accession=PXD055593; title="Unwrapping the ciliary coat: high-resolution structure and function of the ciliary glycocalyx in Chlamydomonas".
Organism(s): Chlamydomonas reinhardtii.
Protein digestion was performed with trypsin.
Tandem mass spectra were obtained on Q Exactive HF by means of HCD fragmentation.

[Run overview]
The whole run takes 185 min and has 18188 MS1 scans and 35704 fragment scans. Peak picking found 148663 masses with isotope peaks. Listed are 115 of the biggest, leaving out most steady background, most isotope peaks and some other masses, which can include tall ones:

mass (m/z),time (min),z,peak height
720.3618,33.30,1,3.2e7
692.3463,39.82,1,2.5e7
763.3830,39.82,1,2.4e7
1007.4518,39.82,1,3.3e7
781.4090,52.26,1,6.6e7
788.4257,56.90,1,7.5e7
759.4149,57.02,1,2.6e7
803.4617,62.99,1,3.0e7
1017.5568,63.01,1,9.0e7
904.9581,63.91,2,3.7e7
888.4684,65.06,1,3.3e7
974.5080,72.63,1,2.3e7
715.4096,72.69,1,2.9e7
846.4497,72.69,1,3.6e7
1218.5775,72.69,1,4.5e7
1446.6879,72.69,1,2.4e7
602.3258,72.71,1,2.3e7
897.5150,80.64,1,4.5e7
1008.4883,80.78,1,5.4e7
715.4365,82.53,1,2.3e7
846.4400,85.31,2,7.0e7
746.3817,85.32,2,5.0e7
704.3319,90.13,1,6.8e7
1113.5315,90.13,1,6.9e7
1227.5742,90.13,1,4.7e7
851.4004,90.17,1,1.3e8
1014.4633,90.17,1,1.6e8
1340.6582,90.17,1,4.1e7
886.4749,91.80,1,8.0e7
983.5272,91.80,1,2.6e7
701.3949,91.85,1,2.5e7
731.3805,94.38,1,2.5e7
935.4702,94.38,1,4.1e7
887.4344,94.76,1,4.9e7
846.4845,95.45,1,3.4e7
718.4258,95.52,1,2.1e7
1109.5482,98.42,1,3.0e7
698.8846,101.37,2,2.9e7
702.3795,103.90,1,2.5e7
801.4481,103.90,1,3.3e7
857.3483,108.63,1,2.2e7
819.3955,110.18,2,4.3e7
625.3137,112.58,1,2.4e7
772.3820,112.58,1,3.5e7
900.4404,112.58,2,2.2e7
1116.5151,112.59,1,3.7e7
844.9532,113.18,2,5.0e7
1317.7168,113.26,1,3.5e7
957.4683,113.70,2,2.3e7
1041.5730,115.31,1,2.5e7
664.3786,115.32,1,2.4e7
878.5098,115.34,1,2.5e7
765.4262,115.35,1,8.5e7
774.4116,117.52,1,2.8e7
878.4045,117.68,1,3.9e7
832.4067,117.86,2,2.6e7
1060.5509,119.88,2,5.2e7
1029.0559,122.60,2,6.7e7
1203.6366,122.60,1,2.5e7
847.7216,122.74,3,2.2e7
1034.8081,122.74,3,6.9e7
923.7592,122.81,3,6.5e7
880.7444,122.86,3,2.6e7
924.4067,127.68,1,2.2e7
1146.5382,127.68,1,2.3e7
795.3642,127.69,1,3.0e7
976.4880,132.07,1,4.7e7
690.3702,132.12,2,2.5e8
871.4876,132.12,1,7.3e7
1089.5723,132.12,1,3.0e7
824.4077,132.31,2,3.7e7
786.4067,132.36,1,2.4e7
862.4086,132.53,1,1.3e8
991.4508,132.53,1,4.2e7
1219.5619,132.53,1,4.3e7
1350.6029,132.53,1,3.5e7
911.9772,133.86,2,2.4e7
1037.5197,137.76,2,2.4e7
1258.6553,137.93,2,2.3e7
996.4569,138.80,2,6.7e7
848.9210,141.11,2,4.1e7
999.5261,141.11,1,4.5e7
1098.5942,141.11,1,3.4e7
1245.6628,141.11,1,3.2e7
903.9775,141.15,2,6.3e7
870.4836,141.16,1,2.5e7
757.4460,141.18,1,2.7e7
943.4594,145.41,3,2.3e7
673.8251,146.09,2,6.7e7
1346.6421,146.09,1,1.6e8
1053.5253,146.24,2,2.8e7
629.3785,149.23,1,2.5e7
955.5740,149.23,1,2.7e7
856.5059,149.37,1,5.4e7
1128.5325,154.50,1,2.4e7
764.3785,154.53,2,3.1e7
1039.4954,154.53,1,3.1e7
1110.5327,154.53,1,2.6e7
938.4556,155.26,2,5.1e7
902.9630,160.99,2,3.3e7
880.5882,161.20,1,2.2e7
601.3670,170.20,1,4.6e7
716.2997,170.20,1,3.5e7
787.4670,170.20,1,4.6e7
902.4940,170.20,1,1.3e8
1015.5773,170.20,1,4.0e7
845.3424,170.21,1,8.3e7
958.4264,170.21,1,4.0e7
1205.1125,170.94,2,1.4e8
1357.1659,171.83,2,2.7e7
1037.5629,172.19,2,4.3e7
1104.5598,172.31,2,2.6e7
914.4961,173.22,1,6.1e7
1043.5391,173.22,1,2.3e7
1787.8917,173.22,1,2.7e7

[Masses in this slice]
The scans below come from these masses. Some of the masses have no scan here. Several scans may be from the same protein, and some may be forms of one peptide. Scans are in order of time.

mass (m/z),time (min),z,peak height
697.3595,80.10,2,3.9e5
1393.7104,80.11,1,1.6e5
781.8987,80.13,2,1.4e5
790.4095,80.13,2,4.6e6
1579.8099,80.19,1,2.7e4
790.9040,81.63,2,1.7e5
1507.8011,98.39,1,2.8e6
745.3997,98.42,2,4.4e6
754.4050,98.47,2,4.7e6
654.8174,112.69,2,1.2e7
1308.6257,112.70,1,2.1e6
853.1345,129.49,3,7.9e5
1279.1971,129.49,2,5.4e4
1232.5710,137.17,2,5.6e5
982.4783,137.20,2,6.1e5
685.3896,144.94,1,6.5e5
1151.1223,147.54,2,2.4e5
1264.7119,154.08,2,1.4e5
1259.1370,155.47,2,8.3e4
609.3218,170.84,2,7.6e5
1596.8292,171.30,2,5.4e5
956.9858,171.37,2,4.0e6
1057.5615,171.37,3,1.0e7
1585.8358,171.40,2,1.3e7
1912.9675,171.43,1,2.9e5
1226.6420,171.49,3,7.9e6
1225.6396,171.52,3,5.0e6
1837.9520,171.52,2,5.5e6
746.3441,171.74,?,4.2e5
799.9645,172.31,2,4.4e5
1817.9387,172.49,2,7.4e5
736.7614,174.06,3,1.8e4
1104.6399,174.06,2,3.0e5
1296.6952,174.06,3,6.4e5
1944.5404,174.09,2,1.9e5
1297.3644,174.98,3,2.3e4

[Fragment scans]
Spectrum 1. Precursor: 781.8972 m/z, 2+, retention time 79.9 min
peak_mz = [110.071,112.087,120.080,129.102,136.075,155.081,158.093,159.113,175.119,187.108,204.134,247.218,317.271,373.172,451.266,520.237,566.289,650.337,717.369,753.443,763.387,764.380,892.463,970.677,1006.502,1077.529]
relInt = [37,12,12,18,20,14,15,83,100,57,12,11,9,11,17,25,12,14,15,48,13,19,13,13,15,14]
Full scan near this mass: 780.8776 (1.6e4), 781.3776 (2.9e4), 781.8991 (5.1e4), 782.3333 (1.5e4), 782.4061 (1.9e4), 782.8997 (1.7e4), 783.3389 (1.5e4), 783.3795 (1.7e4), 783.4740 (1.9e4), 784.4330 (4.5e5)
Peak assignments: 175.119 -> y1, 159.113 -> a2, 187.108 -> b2, 136.075 -> immonium Y, 451.266 -> y3, 1006.502 -> y8, 158.093 -> y1-NH3, 1077.529 -> y9, 892.463 -> y7, 566.289 -> y4, 112.087 -> immonium R-NH3, 373.172 -> b4
Peptide call: SVADLANTN(-17.03)KDYLR
How sure: 60%
Could also be: SVADLAN(-17.03)TNKDYLR, 10%
Too few site-determining ions to place the modification firmly.
Protein: Uncharacterized protein (CHLRE_09g392867v5, A0A2K3DCH9), if the peptide is right

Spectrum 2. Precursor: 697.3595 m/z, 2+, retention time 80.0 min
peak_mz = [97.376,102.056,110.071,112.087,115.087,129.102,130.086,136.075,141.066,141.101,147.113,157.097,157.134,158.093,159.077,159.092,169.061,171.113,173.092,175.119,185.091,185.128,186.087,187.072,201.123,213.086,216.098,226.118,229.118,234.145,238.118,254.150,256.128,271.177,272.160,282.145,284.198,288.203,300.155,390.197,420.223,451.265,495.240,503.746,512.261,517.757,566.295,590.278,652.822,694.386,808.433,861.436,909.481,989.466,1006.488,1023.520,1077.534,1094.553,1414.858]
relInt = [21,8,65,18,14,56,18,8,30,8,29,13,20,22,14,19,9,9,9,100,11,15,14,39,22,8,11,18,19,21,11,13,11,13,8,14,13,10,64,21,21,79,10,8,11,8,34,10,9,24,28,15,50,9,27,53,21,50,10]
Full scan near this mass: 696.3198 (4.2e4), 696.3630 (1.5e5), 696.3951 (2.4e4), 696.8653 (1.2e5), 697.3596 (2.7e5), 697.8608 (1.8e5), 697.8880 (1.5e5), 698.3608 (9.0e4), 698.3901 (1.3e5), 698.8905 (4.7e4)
Peak assignments: 175.119 -> y1, 451.265 -> y3, 300.155 -> b3, 1023.520 -> y8, 909.481 -> y7, 1094.553 -> y9, 187.072 -> b2, 566.295 -> y4, 808.433 -> y6, 1006.488 -> y8-NH3, 694.386 -> y5, 158.093 -> y1-NH3, 201.123 -> int(DL-CO), 1077.534 -> y9-NH3, 157.134 -> int(LA-CO), 229.118 -> int(DL), 112.087 -> immonium R-NH3, 185.128 -> int(LA), 282.145 -> b3-H2O, 159.077 -> a2, 186.087 -> int(AN), 271.177 -> y2-NH3, 512.261 -> y8++, 216.098 -> int(NT), 288.203 -> y2, 169.061 -> b2-H2O, 503.746 -> y8-NH3++, 272.160 -> a3, 136.075 -> immonium Y
Peptide call: ADLANTNKDYLR
How sure: 99%
Protein: Uncharacterized protein (CHLRE_09g392867v5, A0A2K3DCH9)

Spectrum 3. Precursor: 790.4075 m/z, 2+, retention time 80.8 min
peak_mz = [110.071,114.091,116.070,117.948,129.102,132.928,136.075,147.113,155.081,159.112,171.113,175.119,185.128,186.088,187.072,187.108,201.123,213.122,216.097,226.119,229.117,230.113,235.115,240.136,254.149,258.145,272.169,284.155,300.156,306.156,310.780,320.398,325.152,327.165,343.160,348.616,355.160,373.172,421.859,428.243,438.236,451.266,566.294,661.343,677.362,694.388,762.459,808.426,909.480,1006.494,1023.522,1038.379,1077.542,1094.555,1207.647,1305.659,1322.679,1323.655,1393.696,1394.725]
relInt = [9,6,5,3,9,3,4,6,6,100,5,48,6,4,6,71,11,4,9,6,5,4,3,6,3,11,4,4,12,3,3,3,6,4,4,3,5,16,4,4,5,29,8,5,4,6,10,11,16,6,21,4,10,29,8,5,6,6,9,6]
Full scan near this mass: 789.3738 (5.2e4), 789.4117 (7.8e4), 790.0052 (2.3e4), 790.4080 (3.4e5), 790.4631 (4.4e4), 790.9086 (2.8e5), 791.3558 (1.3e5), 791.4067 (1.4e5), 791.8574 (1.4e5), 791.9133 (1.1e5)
Compared with scan 2, the neutral mass is about 186.10 Da heavier. Shared peaks include scan 2's y1, y3, y4, y5, y6, y7, y8 and y9. Shifted by that mass: scan 2's b2 to 373.172 (b4 here).
Peak assignments: 159.112 -> a2, 187.108 -> b2, 175.119 -> y1, 451.266 -> y3, 1094.555 -> y9, 1023.522 -> y8, 909.480 -> y7, 373.172 -> b4, 300.156 -> int(ADL), 808.426 -> y6, 258.145 -> b3, 201.123 -> int(DL-CO), 1077.542 -> y9-NH3, 216.097 -> int(NT), 1393.696 -> y12, 566.294 -> y4, 1207.647 -> y10, 187.072 -> int(AD), 185.128 -> int(LA), 694.388 -> y5, 1322.679 -> y11, 240.136 -> b3-H2O, 1006.494 -> y8-NH3, 229.117 -> int(DL), 171.113 -> int(VA), 1305.659 -> y11-NH3, 355.160 -> b4-H2O, 677.362 -> y5-NH3, 186.088 -> int(AN), 136.075 -> immonium Y
Peptide call: SVADLANTNKDYLR
How sure: 99%
Protein: Uncharacterized protein (CHLRE_09g392867v5, A0A2K3DCH9)

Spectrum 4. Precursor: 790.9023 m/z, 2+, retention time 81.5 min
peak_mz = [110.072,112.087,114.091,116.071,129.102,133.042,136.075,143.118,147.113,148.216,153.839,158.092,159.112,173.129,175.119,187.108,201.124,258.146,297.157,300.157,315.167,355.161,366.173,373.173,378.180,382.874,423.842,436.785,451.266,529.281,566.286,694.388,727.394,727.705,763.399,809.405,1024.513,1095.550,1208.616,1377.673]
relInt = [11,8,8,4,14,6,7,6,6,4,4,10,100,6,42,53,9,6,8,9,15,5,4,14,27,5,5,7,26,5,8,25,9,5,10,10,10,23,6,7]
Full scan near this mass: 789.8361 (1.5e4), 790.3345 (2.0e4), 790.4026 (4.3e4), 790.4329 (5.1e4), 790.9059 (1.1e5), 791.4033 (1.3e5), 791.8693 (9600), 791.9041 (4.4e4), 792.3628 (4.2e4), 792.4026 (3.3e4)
Compared with scan 3, the neutral mass is about 0.99 Da heavier. The peaks in common include scan 3's b2, b3, b4, y1, y3, y4 and y5. Moved by the same mass: that scan's y6 to 809.405, y8 to 1024.513, y9 to 1095.550, y10 to 1208.616.
Peak assignments: 159.112 -> a2, 187.108 -> b2, 175.119 -> y1, 451.266 -> y3, 694.388 -> y5, 1095.550 -> y9, 373.173 -> b4, 1024.513 -> y8, 809.405 -> y6, 158.092 -> y1-NH3, 300.157 -> int(ADL), 566.286 -> y4, 112.087 -> immonium R-NH3, 136.075 -> immonium Y, 1377.673 -> y12-NH3, 258.146 -> b3, 1208.616 -> y10, 355.161 -> b4-H2O
Peptide call: SVADLANTN(+0.98)KDYLR
How sure: 95%
Could also be: SVADLAN(+0.98)TNKDYLR, 5%
Too few site-determining ions to place the modification firmly.
Protein: Uncharacterized protein (CHLRE_09g392867v5, A0A2K3DCH9)

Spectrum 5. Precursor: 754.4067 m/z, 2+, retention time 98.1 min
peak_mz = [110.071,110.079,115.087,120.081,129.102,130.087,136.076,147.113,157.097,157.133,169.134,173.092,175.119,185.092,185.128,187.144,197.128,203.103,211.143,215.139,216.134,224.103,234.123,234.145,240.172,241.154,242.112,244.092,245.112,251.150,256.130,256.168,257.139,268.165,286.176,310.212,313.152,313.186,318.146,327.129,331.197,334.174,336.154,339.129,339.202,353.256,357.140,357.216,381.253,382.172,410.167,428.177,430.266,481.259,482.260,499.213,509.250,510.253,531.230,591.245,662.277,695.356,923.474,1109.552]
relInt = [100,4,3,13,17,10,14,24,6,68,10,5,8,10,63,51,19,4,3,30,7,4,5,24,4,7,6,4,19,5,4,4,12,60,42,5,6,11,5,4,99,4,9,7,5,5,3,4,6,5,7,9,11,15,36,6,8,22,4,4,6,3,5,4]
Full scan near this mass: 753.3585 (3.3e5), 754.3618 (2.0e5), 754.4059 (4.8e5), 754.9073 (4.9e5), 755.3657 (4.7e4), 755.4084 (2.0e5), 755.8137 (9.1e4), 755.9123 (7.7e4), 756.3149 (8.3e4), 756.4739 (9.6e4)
Peak assignments: 331.197 -> y3, 157.133 -> a2, 185.128 -> b2, 268.165 -> b3-H2O, 187.144 -> int(LT-CO), 286.176 -> b3, 215.139 -> int(LT), 147.113 -> y1, 234.145 -> y2, 197.128 -> int(VP), 129.102 -> y1-H2O, 136.076 -> immonium Y, 430.266 -> y4, 313.186 -> y3-H2O, 130.087 -> y1-NH3, 185.092 -> int(PS), 169.134 -> int(VP-CO), 336.154 -> int(TAY), 216.134 -> y2-H2O, 157.097 -> int(PS-CO), 381.253 -> b4-H2O, 173.092 -> int(TA), 923.474 -> y9, 318.146 -> int(TAY-H2O), 334.174 -> int(AYV), 1109.552 -> y11, 244.092 -> int(ADG), 203.103 -> int(TT)
Peptide call: ALTLADGTTAYVPSK
How sure: 99%
Protein: Uncharacterized protein (CHLRE_09g392867v5, A0A2K3DCH9)

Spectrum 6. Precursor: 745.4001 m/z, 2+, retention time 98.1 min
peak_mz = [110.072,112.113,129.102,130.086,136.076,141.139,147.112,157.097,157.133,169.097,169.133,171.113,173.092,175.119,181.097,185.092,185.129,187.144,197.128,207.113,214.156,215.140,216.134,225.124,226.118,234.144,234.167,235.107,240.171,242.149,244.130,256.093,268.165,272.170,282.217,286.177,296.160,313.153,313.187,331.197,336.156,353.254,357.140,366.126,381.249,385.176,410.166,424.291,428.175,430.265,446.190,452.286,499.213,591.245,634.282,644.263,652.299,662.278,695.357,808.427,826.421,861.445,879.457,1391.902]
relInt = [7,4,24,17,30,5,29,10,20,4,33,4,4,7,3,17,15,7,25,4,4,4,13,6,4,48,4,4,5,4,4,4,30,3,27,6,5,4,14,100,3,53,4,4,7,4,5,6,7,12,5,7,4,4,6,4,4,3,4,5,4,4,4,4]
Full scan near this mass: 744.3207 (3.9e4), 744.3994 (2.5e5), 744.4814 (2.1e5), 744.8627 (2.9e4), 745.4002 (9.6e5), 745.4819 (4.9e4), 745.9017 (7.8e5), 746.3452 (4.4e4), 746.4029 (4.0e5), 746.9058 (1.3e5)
Peak assignments: 331.197 -> y3, 234.144 -> y2, 169.133 -> int(VP-CO), 136.076 -> immonium Y, 268.165 -> b3-H2O, 147.112 -> y1, 197.128 -> int(VP), 129.102 -> y1-H2O, 157.133 -> a2, 130.086 -> y1-NH3, 185.092 -> int(TT(-18.01)), 185.129 -> b2, 313.187 -> y3-H2O, 216.134 -> y2-H2O, 430.265 -> y4, 157.097 -> int(TT(-18.01)-CO), 381.249 -> b4-H2O, 452.286 -> b5-H2O, 187.144 -> int(LT-CO), 286.177 -> b3, 808.427 -> b9-H2O, 313.153 -> int(GTT(-18.01)A), 235.107 -> int(AY), 879.457 -> b10-H2O, 207.113 -> int(AY-CO), 826.421 -> b9, 215.140 -> int(LT), 357.140 -> int(DGTT(-18.01))
Peptide call: ALTLADGTT(-18.01)AYVPSK
How sure: 30%
Could also be: ALTLADGT(-18.01)TAYVPSK, 30%; ALTLAD(-18.01)GTTAYVPSK, 25%
Too few site-determining ions to place the modification firmly.
Protein: Uncharacterized protein (CHLRE_09g392867v5, A0A2K3DCH9)

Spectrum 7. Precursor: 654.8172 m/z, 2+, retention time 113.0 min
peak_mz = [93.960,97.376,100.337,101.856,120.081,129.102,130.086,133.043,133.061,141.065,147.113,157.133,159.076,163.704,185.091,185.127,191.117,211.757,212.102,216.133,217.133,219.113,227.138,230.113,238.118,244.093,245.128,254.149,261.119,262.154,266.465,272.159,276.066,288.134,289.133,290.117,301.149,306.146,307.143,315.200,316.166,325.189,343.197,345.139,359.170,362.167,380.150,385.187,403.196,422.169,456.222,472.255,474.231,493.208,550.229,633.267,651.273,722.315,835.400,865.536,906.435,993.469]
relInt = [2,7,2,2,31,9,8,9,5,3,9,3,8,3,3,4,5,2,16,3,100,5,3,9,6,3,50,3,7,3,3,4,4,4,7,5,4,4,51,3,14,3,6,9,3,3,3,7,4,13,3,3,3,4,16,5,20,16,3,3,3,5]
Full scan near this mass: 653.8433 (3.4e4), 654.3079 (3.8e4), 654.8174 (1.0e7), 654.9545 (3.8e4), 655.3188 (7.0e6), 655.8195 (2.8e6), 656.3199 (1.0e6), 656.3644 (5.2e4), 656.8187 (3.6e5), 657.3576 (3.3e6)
Peak assignments: 217.133 -> a2, 307.143 -> y2, 245.128 -> b2, 120.081 -> immonium F, 651.273 -> y6, 550.229 -> y5, 212.102 -> int(ASA-H2O), 722.315 -> y7, 316.166 -> b3, 422.169 -> y3, 129.102 -> y1-H2O, 147.113 -> y1, 230.113 -> int(ASA), 133.043 -> immonium C(cam), 345.139 -> int(TGAD), 159.076 -> int(AS), 130.086 -> y1-NH3, 289.133 -> y2-H2O, 385.187 -> b4-H2O, 343.197 -> int(ASAL), 993.469 -> y10, 633.267 -> y6-H2O, 290.117 -> y2-NH3, 219.113 -> int(FA), 191.117 -> int(FA-CO), 306.146 -> int(FAS), 493.208 -> y4, 403.196 -> b4, 272.159 -> int(SAL), 301.149 -> int(ATGA), 185.127 -> int(AL), 288.134 -> int(FAS-H2O), 276.066 -> int(DC(+57.02)), 456.222 -> b5-H2O, 244.093 -> int(GAD), 835.400 -> y8, 157.133 -> int(AL-CO), 474.231 -> b5, 906.435 -> y9, 254.149 -> int(SAL-H2O), 141.065 -> int(AS-H2O)
Peptide call: PFASALATGADC(+57.02)K
How sure: 99%
Protein: Uncharacterized protein (CHLRE_09g392867v5, A0A2K3DCH9)

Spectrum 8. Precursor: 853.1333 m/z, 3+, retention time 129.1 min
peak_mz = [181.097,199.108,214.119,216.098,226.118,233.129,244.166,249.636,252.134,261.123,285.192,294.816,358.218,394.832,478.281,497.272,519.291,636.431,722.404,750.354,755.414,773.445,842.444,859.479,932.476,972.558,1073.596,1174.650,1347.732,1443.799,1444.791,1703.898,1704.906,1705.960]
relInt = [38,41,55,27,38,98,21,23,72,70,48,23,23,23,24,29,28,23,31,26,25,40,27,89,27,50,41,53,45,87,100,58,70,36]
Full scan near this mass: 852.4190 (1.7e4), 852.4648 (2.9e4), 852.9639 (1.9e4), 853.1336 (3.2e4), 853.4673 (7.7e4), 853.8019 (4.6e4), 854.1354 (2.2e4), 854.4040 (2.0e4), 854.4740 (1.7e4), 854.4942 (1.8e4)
Peak assignments: 1444.791 -> y14 M+1, 859.479 -> y8, 1443.799 -> y14, 1704.906 -> y16 M+1, 1703.898 -> y16, 214.119 -> b3, 1174.650 -> y11, 972.558 -> y9, 1073.596 -> y10, 722.404 -> y14++, 519.291 -> y5, 842.444 -> y8-NH3, 216.098 -> int(GGT), 755.414 -> b9, 478.281 -> y9-NH3++
Peptide call: VGGVGGTNLVPYPTATTISPRPFGAK
How sure: 90%
Protein: Uncharacterized protein (CHLRE_09g392867v5, A0A2K3DCH9)

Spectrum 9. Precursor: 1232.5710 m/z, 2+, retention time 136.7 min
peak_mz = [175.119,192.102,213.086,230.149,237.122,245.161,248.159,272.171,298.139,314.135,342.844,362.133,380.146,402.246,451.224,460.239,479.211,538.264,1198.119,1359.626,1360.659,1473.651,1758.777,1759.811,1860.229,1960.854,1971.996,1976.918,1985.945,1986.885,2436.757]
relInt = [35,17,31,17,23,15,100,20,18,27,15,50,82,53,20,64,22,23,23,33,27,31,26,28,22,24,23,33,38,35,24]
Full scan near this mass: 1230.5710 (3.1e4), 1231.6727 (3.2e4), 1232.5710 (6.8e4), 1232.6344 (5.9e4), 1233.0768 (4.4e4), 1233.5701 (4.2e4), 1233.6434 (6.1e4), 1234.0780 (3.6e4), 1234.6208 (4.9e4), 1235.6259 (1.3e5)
Peak assignments: 248.159 -> y2, 380.146 -> b3, 362.133 -> b3-H2O, 1985.945 -> y19, 1359.626 -> y12, 1473.651 -> y13, 1758.777 -> y16, 237.122 -> a2, 479.211 -> b4, 230.149 -> y2-H2O
Peptide call: YTDVAGVDAVNPFTSC(+57.02)ALTPDTK, carrying a sodium ion in place of a proton (+21.982 Da) at an undetermined site
How sure: 40%
Protein: Uncharacterized protein (CHLRE_09g392867v5, A0A2K3DCH9), if the peptide is right

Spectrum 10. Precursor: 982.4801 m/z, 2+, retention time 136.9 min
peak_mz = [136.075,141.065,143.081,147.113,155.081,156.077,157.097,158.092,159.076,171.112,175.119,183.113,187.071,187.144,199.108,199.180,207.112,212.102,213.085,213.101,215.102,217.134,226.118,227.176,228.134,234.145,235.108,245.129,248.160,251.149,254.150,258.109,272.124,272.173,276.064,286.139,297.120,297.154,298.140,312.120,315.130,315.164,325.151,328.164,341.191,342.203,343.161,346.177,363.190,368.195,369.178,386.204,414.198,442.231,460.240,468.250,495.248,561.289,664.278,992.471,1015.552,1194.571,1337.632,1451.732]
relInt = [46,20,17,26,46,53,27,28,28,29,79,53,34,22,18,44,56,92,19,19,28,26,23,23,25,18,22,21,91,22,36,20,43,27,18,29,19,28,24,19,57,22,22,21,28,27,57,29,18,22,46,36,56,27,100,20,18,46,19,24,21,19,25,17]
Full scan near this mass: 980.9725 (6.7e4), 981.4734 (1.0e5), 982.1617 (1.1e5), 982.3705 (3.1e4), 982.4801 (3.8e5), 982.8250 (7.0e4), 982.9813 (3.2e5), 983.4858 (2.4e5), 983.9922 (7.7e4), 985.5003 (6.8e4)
Peak assignments: 460.240 -> y4, 248.160 -> y2, 343.161 -> b4, 414.198 -> b5, 561.289 -> y5, 272.124 -> int(GVD), 386.204 -> a5, 346.177 -> int(PFT), 286.139 -> int(VDA), 442.231 -> y4-H2O, 147.113 -> y1, 1337.632 -> y12, 228.134 -> b3, 992.471 -> y9, 315.164 -> a4, 325.151 -> b4-H2O, 328.164 -> int(PFT-H2O), 664.278 -> int(PFTSC(+57.02)A), 363.190 -> y3
Peptide call: AGVDAVNPFTSC(+57.02)ALTPDTK
How sure: 99%
Protein: Uncharacterized protein (CHLRE_09g392867v5, A0A2K3DCH9)

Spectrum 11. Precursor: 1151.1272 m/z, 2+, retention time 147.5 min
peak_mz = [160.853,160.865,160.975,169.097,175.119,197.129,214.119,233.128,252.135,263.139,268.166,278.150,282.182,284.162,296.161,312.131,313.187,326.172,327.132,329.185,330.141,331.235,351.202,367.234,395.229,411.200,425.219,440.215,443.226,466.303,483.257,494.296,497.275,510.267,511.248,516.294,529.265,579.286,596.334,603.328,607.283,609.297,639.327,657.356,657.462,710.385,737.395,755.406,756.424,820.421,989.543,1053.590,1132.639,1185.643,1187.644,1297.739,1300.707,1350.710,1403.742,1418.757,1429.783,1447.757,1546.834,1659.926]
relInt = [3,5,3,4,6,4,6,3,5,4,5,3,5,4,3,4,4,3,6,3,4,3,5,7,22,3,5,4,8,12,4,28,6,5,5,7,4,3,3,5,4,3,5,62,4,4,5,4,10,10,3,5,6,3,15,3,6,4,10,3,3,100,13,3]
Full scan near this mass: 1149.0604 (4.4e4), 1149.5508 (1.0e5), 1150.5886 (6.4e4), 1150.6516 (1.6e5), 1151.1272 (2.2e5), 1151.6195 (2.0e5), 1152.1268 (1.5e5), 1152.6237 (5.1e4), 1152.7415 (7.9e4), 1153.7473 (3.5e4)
Relative to scan 8, the neutral mass is about 256.14 Da lighter. Shared peaks include scan 8's b3 and b9. Moved by the same mass: that scan's y8 to 603.328 (y5 here), y14 to 1187.644 (y11 here), y16 to 1447.757 (y13 here).
Peak assignments: 1447.757 -> y13, 1187.644 -> y11, 1546.834 -> y14, 516.294 -> y4, 214.119 -> b3, 603.328 -> y5, 510.267 -> b7-H2O, 737.395 -> b9-H2O, 313.187 -> b4, 330.141 -> int(GGTN), 1350.710 -> y12, 755.406 -> b9, 263.139 -> y2, 329.185 -> int(TNL), 989.543 -> y9, 1659.926 -> y15
Peptide call: VGGVGGTNLVPYPTATTISPRPF
How sure: 99%
Protein: Uncharacterized protein (CHLRE_09g392867v5, A0A2K3DCH9)

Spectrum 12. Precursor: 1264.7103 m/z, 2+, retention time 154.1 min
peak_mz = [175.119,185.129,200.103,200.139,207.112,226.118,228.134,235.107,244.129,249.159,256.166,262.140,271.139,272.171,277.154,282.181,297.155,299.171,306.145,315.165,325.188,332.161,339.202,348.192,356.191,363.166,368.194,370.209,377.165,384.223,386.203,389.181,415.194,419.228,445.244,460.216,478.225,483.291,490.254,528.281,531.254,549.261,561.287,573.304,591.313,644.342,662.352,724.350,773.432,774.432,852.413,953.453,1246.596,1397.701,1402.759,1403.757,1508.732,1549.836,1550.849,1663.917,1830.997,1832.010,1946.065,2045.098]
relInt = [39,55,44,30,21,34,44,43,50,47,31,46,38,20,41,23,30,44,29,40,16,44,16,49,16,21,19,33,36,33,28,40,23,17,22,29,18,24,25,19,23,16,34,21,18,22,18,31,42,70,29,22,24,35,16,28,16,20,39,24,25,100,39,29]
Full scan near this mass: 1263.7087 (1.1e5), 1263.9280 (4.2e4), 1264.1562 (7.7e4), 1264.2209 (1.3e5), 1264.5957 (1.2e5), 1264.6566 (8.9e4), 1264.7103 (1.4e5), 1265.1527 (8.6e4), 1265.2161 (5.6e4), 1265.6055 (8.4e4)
Peak assignments: 1832.010 -> y18 M+1, 185.129 -> b2, 175.119 -> y1, 1550.849 -> y15 M+1, 384.223 -> b4, 256.166 -> b3, 1403.757 -> y14 M+1, 1830.997 -> y18, 483.291 -> b5, 1549.836 -> y15, 1402.759 -> y14
Peptide call: LAAQVVNPALFANANLTSATAITVR via the M+2 peak
How sure: 40%
Could also be: LAAQVVN(+0.98)PALFANANLTSATAITVR via the M+1 peak, 40%; LAAQVVNPALFAN(+0.98)ANLTSATAITVR via the M+1 peak, 5%; LAAQVVNPALFANAN(+0.98)LTSATAITVR via the M+1 peak, 5%
The extra dalton could be deamidation or an isotope peak.
Protein: Uncharacterized protein (CHLRE_09g392867v5, A0A2K3DCH9)

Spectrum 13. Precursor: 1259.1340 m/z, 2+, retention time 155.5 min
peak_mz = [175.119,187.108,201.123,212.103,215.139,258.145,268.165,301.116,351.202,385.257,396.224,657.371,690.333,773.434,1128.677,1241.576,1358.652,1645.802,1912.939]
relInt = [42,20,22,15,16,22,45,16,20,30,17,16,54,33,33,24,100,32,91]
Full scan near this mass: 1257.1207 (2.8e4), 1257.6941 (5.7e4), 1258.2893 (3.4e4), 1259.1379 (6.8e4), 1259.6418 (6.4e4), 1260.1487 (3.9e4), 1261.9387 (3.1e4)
Peak assignments: 1358.652 -> y14, 1912.939 -> y20, 690.333 -> y6, 268.165 -> int(PAV), 175.119 -> y1, 1645.802 -> y17, 258.145 -> b3, 201.123 -> int(SL), 187.108 -> b2
Peptide call: SVAFSLPAVSSLPAATAAADC(+57.02)NAAVR
How sure: 90%
Protein: Uncharacterized protein (CHLRE_09g392867v5, A0A2K3DCH9)

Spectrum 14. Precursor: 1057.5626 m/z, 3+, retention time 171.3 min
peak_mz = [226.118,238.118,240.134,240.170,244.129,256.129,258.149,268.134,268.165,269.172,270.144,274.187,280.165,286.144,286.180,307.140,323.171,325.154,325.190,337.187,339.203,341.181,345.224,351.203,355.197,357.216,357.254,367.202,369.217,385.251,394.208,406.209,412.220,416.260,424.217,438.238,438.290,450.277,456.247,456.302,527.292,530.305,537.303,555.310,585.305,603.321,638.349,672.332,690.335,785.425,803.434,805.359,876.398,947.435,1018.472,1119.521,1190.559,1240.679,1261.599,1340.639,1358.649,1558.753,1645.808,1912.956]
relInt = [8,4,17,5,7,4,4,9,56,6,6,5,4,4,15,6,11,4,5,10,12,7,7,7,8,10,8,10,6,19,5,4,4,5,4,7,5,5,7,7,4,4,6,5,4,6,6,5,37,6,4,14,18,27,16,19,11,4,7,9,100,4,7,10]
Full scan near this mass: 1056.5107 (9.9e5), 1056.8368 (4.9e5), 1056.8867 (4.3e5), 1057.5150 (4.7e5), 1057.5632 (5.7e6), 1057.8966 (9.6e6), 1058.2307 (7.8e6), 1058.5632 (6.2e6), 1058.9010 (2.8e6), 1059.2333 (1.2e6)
Against scan 13, this peptide measures about 653.41 Da heavier. The peaks in common include that scan's y6, y14, y17 and y20.
Peak assignments: 1358.649 -> y14, 268.165 -> b3-H2O, 690.335 -> y6, 947.435 -> y9, 1119.521 -> y11, 876.398 -> y8, 240.134 -> int(PAA), 1018.472 -> y10, 805.359 -> y7, 1190.559 -> y12, 1912.956 -> y20, 1340.639 -> y14-H2O, 355.197 -> int(PAVS), 226.118 -> int(AAT-H2O), 456.247 -> int(PTSVA), 244.129 -> int(AAT), 1645.808 -> y17, 341.181 -> int(PAAT), 1261.599 -> y13, 345.224 -> y3, 270.144 -> int(APT), 274.187 -> y2, 416.260 -> y4, 555.310 -> int(PAVSSL), 412.220 -> int(PAATA), 1558.753 -> y16, 530.305 -> y5
Peptide call: ATLVAPTSVAFSLPAVSSLPAATAAADC(+57.02)NAAVR
How sure: 99%
Protein: Uncharacterized protein (CHLRE_09g392867v5, A0A2K3DCH9)

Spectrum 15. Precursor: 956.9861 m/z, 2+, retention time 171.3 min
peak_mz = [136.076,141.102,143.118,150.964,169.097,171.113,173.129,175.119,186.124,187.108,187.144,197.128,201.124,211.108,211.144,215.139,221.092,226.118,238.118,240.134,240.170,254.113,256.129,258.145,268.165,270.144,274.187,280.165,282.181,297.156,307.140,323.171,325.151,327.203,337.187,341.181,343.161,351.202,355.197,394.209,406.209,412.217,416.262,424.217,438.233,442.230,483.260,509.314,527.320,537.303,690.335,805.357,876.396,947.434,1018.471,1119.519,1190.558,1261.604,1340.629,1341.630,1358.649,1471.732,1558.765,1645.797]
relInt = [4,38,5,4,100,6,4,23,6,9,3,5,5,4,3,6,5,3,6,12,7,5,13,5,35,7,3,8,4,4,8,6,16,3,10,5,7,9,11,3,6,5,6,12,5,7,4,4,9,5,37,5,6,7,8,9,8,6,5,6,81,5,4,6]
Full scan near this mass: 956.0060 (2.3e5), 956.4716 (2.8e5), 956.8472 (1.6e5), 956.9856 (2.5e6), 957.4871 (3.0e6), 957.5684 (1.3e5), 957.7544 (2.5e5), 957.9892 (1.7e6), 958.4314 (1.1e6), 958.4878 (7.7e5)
Relative to scan 13, the neutral mass is about 604.30 Da lighter. The peaks in common include scan 13's y1, y6, y14 and y17.
Peak assignments: 169.097 -> b2, 1358.649 -> y14, 141.102 -> a2, 690.335 -> y6, 268.165 -> b3, 175.119 -> y1, 240.134 -> int(PAA), 424.217 -> b5-H2O, 355.197 -> b4, 337.187 -> b4-H2O, 187.108 -> int(VS), 1119.519 -> y11, 1018.471 -> y10, 1190.558 -> y12, 442.230 -> b5, 240.170 -> a3, 947.434 -> y9, 1645.797 -> y17, 171.113 -> int(AV), 1261.604 -> y13, 1341.630 -> y14-NH3, 416.262 -> y4, 876.396 -> y8, 537.303 -> b6-H2O, 1471.732 -> y15, 341.181 -> int(PAAT), 412.217 -> int(PAATA), 1340.629 -> y14-H2O, 805.357 -> y7, 258.145 -> int(AVS), 143.118 -> int(AV-CO), 201.124 -> int(SL), 282.181 -> int(LPA), 1558.765 -> y16, 173.129 -> int(SL-CO), 211.144 -> int(LP), 327.203 -> a4, 274.187 -> y2
Peptide call: PAVSSLPAATAAADC(+57.02)NAAVR
How sure: 99%
Protein: Uncharacterized protein (CHLRE_09g392867v5, A0A2K3DCH9)

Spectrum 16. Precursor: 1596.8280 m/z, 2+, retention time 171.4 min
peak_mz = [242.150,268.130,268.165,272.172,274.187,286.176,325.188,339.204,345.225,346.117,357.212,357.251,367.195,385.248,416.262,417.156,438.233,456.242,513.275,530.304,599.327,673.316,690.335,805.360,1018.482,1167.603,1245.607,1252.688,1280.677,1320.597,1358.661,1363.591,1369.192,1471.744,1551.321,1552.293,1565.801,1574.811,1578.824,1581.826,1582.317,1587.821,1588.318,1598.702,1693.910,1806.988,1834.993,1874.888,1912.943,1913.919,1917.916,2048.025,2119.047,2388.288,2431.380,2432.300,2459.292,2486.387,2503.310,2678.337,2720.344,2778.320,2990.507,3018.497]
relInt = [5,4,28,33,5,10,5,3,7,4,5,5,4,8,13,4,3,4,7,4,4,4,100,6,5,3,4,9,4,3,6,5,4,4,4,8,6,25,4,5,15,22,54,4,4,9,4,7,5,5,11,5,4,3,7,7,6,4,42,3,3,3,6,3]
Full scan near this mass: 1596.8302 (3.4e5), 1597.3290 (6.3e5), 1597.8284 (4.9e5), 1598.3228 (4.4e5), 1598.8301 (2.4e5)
Peak assignments: nothing assigned
Peptide call: unknown

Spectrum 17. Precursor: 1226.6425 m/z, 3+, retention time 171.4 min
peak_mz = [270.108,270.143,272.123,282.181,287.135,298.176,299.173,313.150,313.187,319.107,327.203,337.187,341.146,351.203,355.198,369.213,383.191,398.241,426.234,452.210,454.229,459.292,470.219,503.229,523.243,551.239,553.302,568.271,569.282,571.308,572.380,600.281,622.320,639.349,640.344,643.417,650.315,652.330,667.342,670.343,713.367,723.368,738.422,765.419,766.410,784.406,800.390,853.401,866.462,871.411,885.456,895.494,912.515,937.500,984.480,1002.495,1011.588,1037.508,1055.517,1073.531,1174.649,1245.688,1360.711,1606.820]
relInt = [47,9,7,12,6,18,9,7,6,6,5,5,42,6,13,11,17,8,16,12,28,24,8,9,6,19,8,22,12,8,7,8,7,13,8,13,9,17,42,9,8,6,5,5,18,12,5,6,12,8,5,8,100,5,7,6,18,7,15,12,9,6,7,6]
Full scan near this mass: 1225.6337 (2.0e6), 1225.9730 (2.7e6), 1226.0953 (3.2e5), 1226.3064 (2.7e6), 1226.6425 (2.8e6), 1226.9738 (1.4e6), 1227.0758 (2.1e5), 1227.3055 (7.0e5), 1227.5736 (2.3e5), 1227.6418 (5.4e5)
Peak assignments: 912.515 -> y9, 270.108 -> int(PDG), 341.146 -> int(APDG), 454.229 -> int(PGDAI), 459.292 -> y4, 568.271 -> int(PGDAIN), 1011.588 -> y10, 298.176 -> int(SPI), 383.191 -> int(PDGL), 1055.517 -> b11-H2O, 643.417 -> y6, 282.181 -> int(PIA), 1073.531 -> b11, 369.213 -> int(SPIA), 1174.649 -> y11, 299.173 -> int(AIN), 398.241 -> int(AINV), 553.302 -> b6-H2O, 871.411 -> b9-H2O, 571.308 -> b6, 600.281 -> int(PIASC(+57.02)A), 895.494 -> y9-NH3, 272.123 -> b3-H2O, 984.480 -> b10-H2O, 1360.711 -> y13, 572.380 -> y5, 319.107 -> int(ASC(+57.02)), 1245.688 -> y12, 1002.495 -> b10, 313.187 -> int(NVV), 327.203 -> int(INV)
Peptide call: TTSPIASC(+57.02)ALAPDGLSVTITLSSADAYVPGDAINVVK via the M+3 peak
How sure: 90%
Protein: Uncharacterized protein (CHLRE_09g392867v5, A0A2K3DCH9)

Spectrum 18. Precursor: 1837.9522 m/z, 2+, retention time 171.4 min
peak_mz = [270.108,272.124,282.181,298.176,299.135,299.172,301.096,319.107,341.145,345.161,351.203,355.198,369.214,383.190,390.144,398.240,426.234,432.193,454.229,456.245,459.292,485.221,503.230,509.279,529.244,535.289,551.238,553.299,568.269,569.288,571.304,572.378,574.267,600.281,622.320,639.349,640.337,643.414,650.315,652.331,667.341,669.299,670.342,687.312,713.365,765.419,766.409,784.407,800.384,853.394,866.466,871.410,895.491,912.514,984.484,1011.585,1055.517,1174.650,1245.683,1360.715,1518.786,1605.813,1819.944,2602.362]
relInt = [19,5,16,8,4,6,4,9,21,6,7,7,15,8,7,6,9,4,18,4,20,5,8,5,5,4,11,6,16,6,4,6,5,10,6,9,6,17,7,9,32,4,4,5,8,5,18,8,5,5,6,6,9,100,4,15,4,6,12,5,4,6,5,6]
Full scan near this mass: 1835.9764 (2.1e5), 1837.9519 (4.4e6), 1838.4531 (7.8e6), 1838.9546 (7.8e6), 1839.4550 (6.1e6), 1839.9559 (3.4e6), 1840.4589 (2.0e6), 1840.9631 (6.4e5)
Peak assignments: 912.514 -> y9, 341.145 -> int(APDG), 459.292 -> y4, 270.108 -> int(PDG), 454.229 -> int(PGDAI), 643.414 -> y6, 282.181 -> int(PIA), 568.269 -> int(PGDAIN), 1011.585 -> y10, 369.214 -> int(SPIA), 1245.683 -> y12, 600.281 -> int(PIASC(+57.02)A), 895.491 -> y9-NH3, 319.107 -> int(ASC(+57.02)), 383.190 -> int(PDGL), 298.176 -> int(SPI), 390.144 -> int(ASC(+57.02)A), 398.240 -> int(AINV), 1174.650 -> y11, 299.172 -> int(AIN), 572.378 -> y5, 1605.813 -> y16, 2602.362 -> y26, 553.299 -> b6-H2O, 345.161 -> int(C(+57.02)AL), 1819.944 -> y18, 272.124 -> b3-H2O, 529.244 -> int(PIASC(+57.02)), 1360.715 -> y13, 571.304 -> b6, 432.193 -> int(IASC(+57.02)), 301.096 -> int(ASC(+57.02)-H2O), 1518.786 -> y15, 1055.517 -> b11-H2O, 984.484 -> b10-H2O
Peptide call: TTSPIASC(+57.02)ALAPDGLSVTITLSSADAYVPGDAINVVK
How sure: 90%
Protein: Uncharacterized protein (CHLRE_09g392867v5, A0A2K3DCH9)

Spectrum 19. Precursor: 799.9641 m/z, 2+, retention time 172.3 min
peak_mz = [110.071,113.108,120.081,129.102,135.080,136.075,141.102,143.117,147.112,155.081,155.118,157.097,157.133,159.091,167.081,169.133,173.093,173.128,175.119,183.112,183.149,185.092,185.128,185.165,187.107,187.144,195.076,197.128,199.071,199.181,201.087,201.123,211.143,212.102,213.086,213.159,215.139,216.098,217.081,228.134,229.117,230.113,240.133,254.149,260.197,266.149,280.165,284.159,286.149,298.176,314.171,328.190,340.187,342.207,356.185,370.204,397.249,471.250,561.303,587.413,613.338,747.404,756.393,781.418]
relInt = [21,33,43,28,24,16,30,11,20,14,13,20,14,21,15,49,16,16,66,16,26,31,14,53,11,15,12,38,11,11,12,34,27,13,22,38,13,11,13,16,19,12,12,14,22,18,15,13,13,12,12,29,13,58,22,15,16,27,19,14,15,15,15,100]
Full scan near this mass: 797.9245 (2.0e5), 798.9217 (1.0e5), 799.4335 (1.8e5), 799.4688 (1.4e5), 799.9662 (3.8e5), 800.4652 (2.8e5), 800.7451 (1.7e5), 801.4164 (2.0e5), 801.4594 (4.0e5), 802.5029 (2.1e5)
Peak assignments: 185.165 -> a2, 213.159 -> b2, 129.102 -> y1-H2O, 260.197 -> y2, 159.091 -> immonium W, 147.112 -> y1, 561.303 -> y4, 397.249 -> b4, 747.404 -> y6
Peptide call: VLSPVTALASVWDLK
How sure: 55%
Protein: Uncharacterized protein (CHLRE_09g392867v5, A0A2K3DCH9), if the peptide is right

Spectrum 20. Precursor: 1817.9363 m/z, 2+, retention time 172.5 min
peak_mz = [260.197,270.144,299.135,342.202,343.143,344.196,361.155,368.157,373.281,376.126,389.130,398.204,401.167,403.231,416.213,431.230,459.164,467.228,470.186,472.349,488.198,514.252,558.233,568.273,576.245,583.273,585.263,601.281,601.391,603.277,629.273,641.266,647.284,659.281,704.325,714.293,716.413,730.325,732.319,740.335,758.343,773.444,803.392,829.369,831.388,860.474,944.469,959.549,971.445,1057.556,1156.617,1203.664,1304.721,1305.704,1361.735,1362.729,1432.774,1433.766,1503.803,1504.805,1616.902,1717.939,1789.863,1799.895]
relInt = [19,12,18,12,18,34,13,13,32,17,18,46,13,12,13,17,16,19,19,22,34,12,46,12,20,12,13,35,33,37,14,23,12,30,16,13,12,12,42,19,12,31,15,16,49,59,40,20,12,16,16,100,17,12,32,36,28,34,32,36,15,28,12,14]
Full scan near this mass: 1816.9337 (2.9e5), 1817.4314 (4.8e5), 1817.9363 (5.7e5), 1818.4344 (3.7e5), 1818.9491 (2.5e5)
Peak assignments: 1203.664 -> y11, 860.474 -> y8, 398.204 -> b5-H2O, 558.233 -> b6-H2O, 603.277 -> int(PFVSGD), 1362.729 -> y13 M+1, 1504.805 -> y15 M+1, 1433.766 -> y14 M+1, 344.196 -> int(PFV), 601.391 -> y5, 1503.803 -> y15, 1361.735 -> y13, 373.281 -> y3, 773.444 -> y7, 659.281 -> b7-H2O, 1432.774 -> y14, 1717.939 -> y17, 472.349 -> y4, 576.245 -> b6, 959.549 -> y9, 260.197 -> y2, 389.130 -> int(SGDE), 343.143 -> int(C(+57.02)TV-H2O), 431.230 -> int(PFVS), 376.126 -> int(SGAC(+57.02)), 1304.721 -> y12, 1616.902 -> y16, 401.167 -> int(GDEV), 361.155 -> int(C(+57.02)TV), 416.213 -> b5, 270.144 -> b3-H2O, 716.413 -> y6, 758.343 -> b8-H2O, 342.202 -> int(EVL)
Peptide call: TVSGAC(+57.02)TVASDATGYYLVVTLAAGTPFVSGDEVLIK via the M+2 peak
How sure: 90%
Protein: Uncharacterized protein (CHLRE_09g392867v5, A0A2K3DCH9)

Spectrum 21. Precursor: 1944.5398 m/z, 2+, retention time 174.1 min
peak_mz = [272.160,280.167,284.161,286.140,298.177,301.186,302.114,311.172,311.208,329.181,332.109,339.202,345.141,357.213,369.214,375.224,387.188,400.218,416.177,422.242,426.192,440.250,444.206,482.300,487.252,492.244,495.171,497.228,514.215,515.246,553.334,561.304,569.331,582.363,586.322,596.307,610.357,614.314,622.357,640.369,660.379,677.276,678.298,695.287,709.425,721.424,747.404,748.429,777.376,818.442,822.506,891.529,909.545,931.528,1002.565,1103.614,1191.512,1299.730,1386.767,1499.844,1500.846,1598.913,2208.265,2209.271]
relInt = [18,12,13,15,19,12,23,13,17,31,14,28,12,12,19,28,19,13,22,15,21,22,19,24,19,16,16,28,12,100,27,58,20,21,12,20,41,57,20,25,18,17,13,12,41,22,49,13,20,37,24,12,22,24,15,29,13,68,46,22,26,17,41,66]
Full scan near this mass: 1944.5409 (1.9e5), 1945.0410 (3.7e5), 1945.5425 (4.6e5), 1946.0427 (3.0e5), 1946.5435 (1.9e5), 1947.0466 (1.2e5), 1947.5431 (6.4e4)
Peak assignments: 515.246 -> b6, 1299.730 -> y12, 2209.271 -> y22 M+1, 561.304 -> y4, 614.314 -> b7, 747.404 -> y6, 1386.767 -> y13, 2208.265 -> y22, 818.442 -> y7, 329.181 -> int(AVTG), 1103.614 -> y10, 339.202 -> int(LPAG), 375.224 -> y3, 553.334 -> int(PVTALA), 1500.846 -> y14 M+1, 482.300 -> int(PVTAL), 931.528 -> y8, 302.114 -> int(WD), 440.250 -> int(PAGLT), 1499.844 -> y14, 777.376 -> b8, 596.307 -> b7-H2O, 369.214 -> int(PVTA), 487.252 -> a6, 387.188 -> b4, 298.177 -> int(LSP), 444.206 -> b5, 272.160 -> int(AVT), 660.379 -> y5, 1598.913 -> y15, 495.171 -> int(YTDD), 286.140 -> b3, 1002.565 -> y9, 332.109 -> int(TDD), 284.161 -> int(SPV), 1191.512 -> b12-H2O, 586.322 -> a7, 357.213 -> y3-H2O, 280.167 -> int(LSP-H2O)
Peptide call: DAVTGAVYTDDTVASTLPAGLTGLVLSPVTALASVWDLK
How sure: 99%
Protein: Uncharacterized protein (CHLRE_09g392867v5, A0A2K3DCH9)

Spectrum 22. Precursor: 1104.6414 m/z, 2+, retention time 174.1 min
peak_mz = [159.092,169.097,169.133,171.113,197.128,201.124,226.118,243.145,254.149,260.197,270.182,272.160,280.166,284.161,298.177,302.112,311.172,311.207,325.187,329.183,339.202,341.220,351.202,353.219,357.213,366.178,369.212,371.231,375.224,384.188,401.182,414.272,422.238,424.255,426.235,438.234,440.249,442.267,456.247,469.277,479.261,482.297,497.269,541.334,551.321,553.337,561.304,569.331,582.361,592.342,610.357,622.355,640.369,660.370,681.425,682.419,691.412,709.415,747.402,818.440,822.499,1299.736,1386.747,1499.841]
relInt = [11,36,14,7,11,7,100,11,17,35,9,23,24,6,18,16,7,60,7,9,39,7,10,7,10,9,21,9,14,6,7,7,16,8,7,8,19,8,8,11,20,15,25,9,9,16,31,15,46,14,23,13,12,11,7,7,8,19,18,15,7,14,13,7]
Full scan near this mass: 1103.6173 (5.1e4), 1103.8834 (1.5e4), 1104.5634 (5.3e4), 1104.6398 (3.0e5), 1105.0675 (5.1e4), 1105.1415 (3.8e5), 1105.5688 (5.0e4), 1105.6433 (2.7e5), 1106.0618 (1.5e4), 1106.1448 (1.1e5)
Relative to scan 21, this peptide measures about 1679.80 Da lighter. The peaks in common include that scan's y3, y4, y5, y6, y7, y12, y13 and y14.
Peak assignments: 226.118 -> b3, 311.207 -> a4, 582.361 -> a7, 339.202 -> b4, 169.097 -> b2, 260.197 -> y2, 561.304 -> y4, 497.269 -> b6, 280.166 -> int(LSP-H2O), 272.160 -> int(GLT), 610.357 -> b7, 369.212 -> int(PVTA), 479.261 -> b6-H2O, 709.415 -> b8, 440.249 -> b5, 747.402 -> y6, 298.177 -> int(LSP), 254.149 -> int(GLT-H2O), 422.238 -> b5-H2O, 302.112 -> int(WD), 553.337 -> int(PVTALA), 818.440 -> y7, 482.297 -> int(PVTAL), 375.224 -> y3, 1299.736 -> y12, 169.133 -> int(PV-CO), 592.342 -> b7-H2O, 1386.747 -> y13, 159.092 -> immonium W, 660.370 -> y5, 197.128 -> int(PV), 469.277 -> a6, 357.213 -> y3-H2O, 371.231 -> int(TGLV), 270.182 -> int(GLV), 329.183 -> int(GLTG), 691.412 -> b8-H2O, 201.124 -> int(LS), 1499.841 -> y14, 171.113 -> int(GL), 822.499 -> b9, 681.425 -> a8, 401.182 -> int(VWD), 284.161 -> int(SPV)
Peptide call: PAGLTGLVLSPVTALASVWDLK
How sure: 99%
Protein: Uncharacterized protein (CHLRE_09g392867v5, A0A2K3DCH9)

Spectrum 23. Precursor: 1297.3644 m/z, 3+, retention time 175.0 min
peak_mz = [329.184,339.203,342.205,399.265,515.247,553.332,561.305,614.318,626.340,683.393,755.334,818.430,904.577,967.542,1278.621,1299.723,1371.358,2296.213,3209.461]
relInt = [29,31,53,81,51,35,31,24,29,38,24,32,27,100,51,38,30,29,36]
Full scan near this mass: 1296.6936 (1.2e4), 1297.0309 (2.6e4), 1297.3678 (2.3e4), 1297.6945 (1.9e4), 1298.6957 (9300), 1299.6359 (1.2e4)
Peak assignments: 515.247 -> b6, 1299.723 -> y12, 553.332 -> int(PVTALA), 818.430 -> y7, 339.203 -> int(LPAG), 561.305 -> y4, 329.184 -> int(AVTG), 614.318 -> b7
Peptide call: DAVTGAVYTDDTVASTLPAGLTGLVLSPVTALASVWDLK via the M+2 peak
How sure: 60%
Protein: Uncharacterized protein (CHLRE_09g392867v5, A0A2K3DCH9), if the peptide is right

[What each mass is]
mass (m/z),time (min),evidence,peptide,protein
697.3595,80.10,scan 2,ADLANTNKDYLR,Uncharacterized protein (A0A2K3DCH9)
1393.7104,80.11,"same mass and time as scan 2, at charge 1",ADLANTNKDYLR,Uncharacterized protein (A0A2K3DCH9)
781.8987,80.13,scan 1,SVADLANTN(-17.03)KDYLR (uncertain),"Uncharacterized protein (A0A2K3DCH9), if the peptide is right"
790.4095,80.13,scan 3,SVADLANTNKDYLR,Uncharacterized protein (A0A2K3DCH9)
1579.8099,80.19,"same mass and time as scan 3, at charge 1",SVADLANTNKDYLR,Uncharacterized protein (A0A2K3DCH9)
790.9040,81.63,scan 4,SVADLANTN(+0.98)KDYLR (site uncertain),Uncharacterized protein (A0A2K3DCH9)
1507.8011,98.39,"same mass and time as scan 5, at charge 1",ALTLADGTTAYVPSK,Uncharacterized protein (A0A2K3DCH9)
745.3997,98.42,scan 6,ALTLADGTT(-18.01)AYVPSK (site uncertain),Uncharacterized protein (A0A2K3DCH9)
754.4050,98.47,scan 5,ALTLADGTTAYVPSK,Uncharacterized protein (A0A2K3DCH9)
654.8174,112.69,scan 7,PFASALATGADC(+57.02)K,Uncharacterized protein (A0A2K3DCH9)
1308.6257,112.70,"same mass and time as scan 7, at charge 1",PFASALATGADC(+57.02)K,Uncharacterized protein (A0A2K3DCH9)
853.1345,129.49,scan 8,VGGVGGTNLVPYPTATTISPRPFGAK,Uncharacterized protein (A0A2K3DCH9)
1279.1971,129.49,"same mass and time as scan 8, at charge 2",VGGVGGTNLVPYPTATTISPRPFGAK,Uncharacterized protein (A0A2K3DCH9)
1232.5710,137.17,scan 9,"YTDVAGVDAVNPFTSC(+57.02)ALTPDTK plus a sodium ion in place of a proton (+21.982 Da), site not determined (only a guess)","Uncharacterized protein (A0A2K3DCH9), if the peptide is right"
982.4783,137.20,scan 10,AGVDAVNPFTSC(+57.02)ALTPDTK,Uncharacterized protein (A0A2K3DCH9)
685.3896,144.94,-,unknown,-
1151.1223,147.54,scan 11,VGGVGGTNLVPYPTATTISPRPF,Uncharacterized protein (A0A2K3DCH9)
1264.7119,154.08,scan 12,LAAQVVNPALFANANLTSATAITVR via the M+2 peak (uncertain),Uncharacterized protein (A0A2K3DCH9)
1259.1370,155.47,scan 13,SVAFSLPAVSSLPAATAAADC(+57.02)NAAVR,Uncharacterized protein (A0A2K3DCH9)
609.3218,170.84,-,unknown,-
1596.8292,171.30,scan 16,unknown,-
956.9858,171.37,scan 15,PAVSSLPAATAAADC(+57.02)NAAVR,Uncharacterized protein (A0A2K3DCH9)
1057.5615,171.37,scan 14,ATLVAPTSVAFSLPAVSSLPAATAAADC(+57.02)NAAVR,Uncharacterized protein (A0A2K3DCH9)
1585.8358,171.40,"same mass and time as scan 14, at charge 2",ATLVAPTSVAFSLPAVSSLPAATAAADC(+57.02)NAAVR,Uncharacterized protein (A0A2K3DCH9)
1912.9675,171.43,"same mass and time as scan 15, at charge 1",PAVSSLPAATAAADC(+57.02)NAAVR,Uncharacterized protein (A0A2K3DCH9)
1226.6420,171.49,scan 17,TTSPIASC(+57.02)ALAPDGLSVTITLSSADAYVPGDAINVVK via the M+3 peak,Uncharacterized protein (A0A2K3DCH9)
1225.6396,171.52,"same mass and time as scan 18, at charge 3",TTSPIASC(+57.02)ALAPDGLSVTITLSSADAYVPGDAINVVK,Uncharacterized protein (A0A2K3DCH9)
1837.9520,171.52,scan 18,TTSPIASC(+57.02)ALAPDGLSVTITLSSADAYVPGDAINVVK,Uncharacterized protein (A0A2K3DCH9)
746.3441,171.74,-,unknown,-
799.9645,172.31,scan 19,VLSPVTALASVWDLK (uncertain),"Uncharacterized protein (A0A2K3DCH9), if the peptide is right"
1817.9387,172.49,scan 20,TVSGAC(+57.02)TVASDATGYYLVVTLAAGTPFVSGDEVLIK via the M+2 peak,Uncharacterized protein (A0A2K3DCH9)
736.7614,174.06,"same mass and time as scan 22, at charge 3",PAGLTGLVLSPVTALASVWDLK,Uncharacterized protein (A0A2K3DCH9)
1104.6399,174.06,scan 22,PAGLTGLVLSPVTALASVWDLK,Uncharacterized protein (A0A2K3DCH9)
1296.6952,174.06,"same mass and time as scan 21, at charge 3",DAVTGAVYTDDTVASTLPAGLTGLVLSPVTALASVWDLK,Uncharacterized protein (A0A2K3DCH9)
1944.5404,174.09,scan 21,DAVTGAVYTDDTVASTLPAGLTGLVLSPVTALASVWDLK,Uncharacterized protein (A0A2K3DCH9)
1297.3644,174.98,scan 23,DAVTGAVYTDDTVASTLPAGLTGLVLSPVTALASVWDLK via the M+2 peak (uncertain),"Uncharacterized protein (A0A2K3DCH9), if the peptide is right"

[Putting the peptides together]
- Scans 2, 3, 4, 5, 6, 7, 8, 10, 11, 12, 13, 14, 15, 17, 18, 20, 21 and 22: 15 peptides of Uncharacterized protein (CHLRE_09g392867v5, A0A2K3DCH9). These scans cover residues 3377-3412, 3483-3519, 3526-3584, 3589-3607, 3757-3781, 3783-3795, 3845-3859 and 4045-4097 of its 4389 residues. Scans 1, 9, 19 and 23 may belong here too.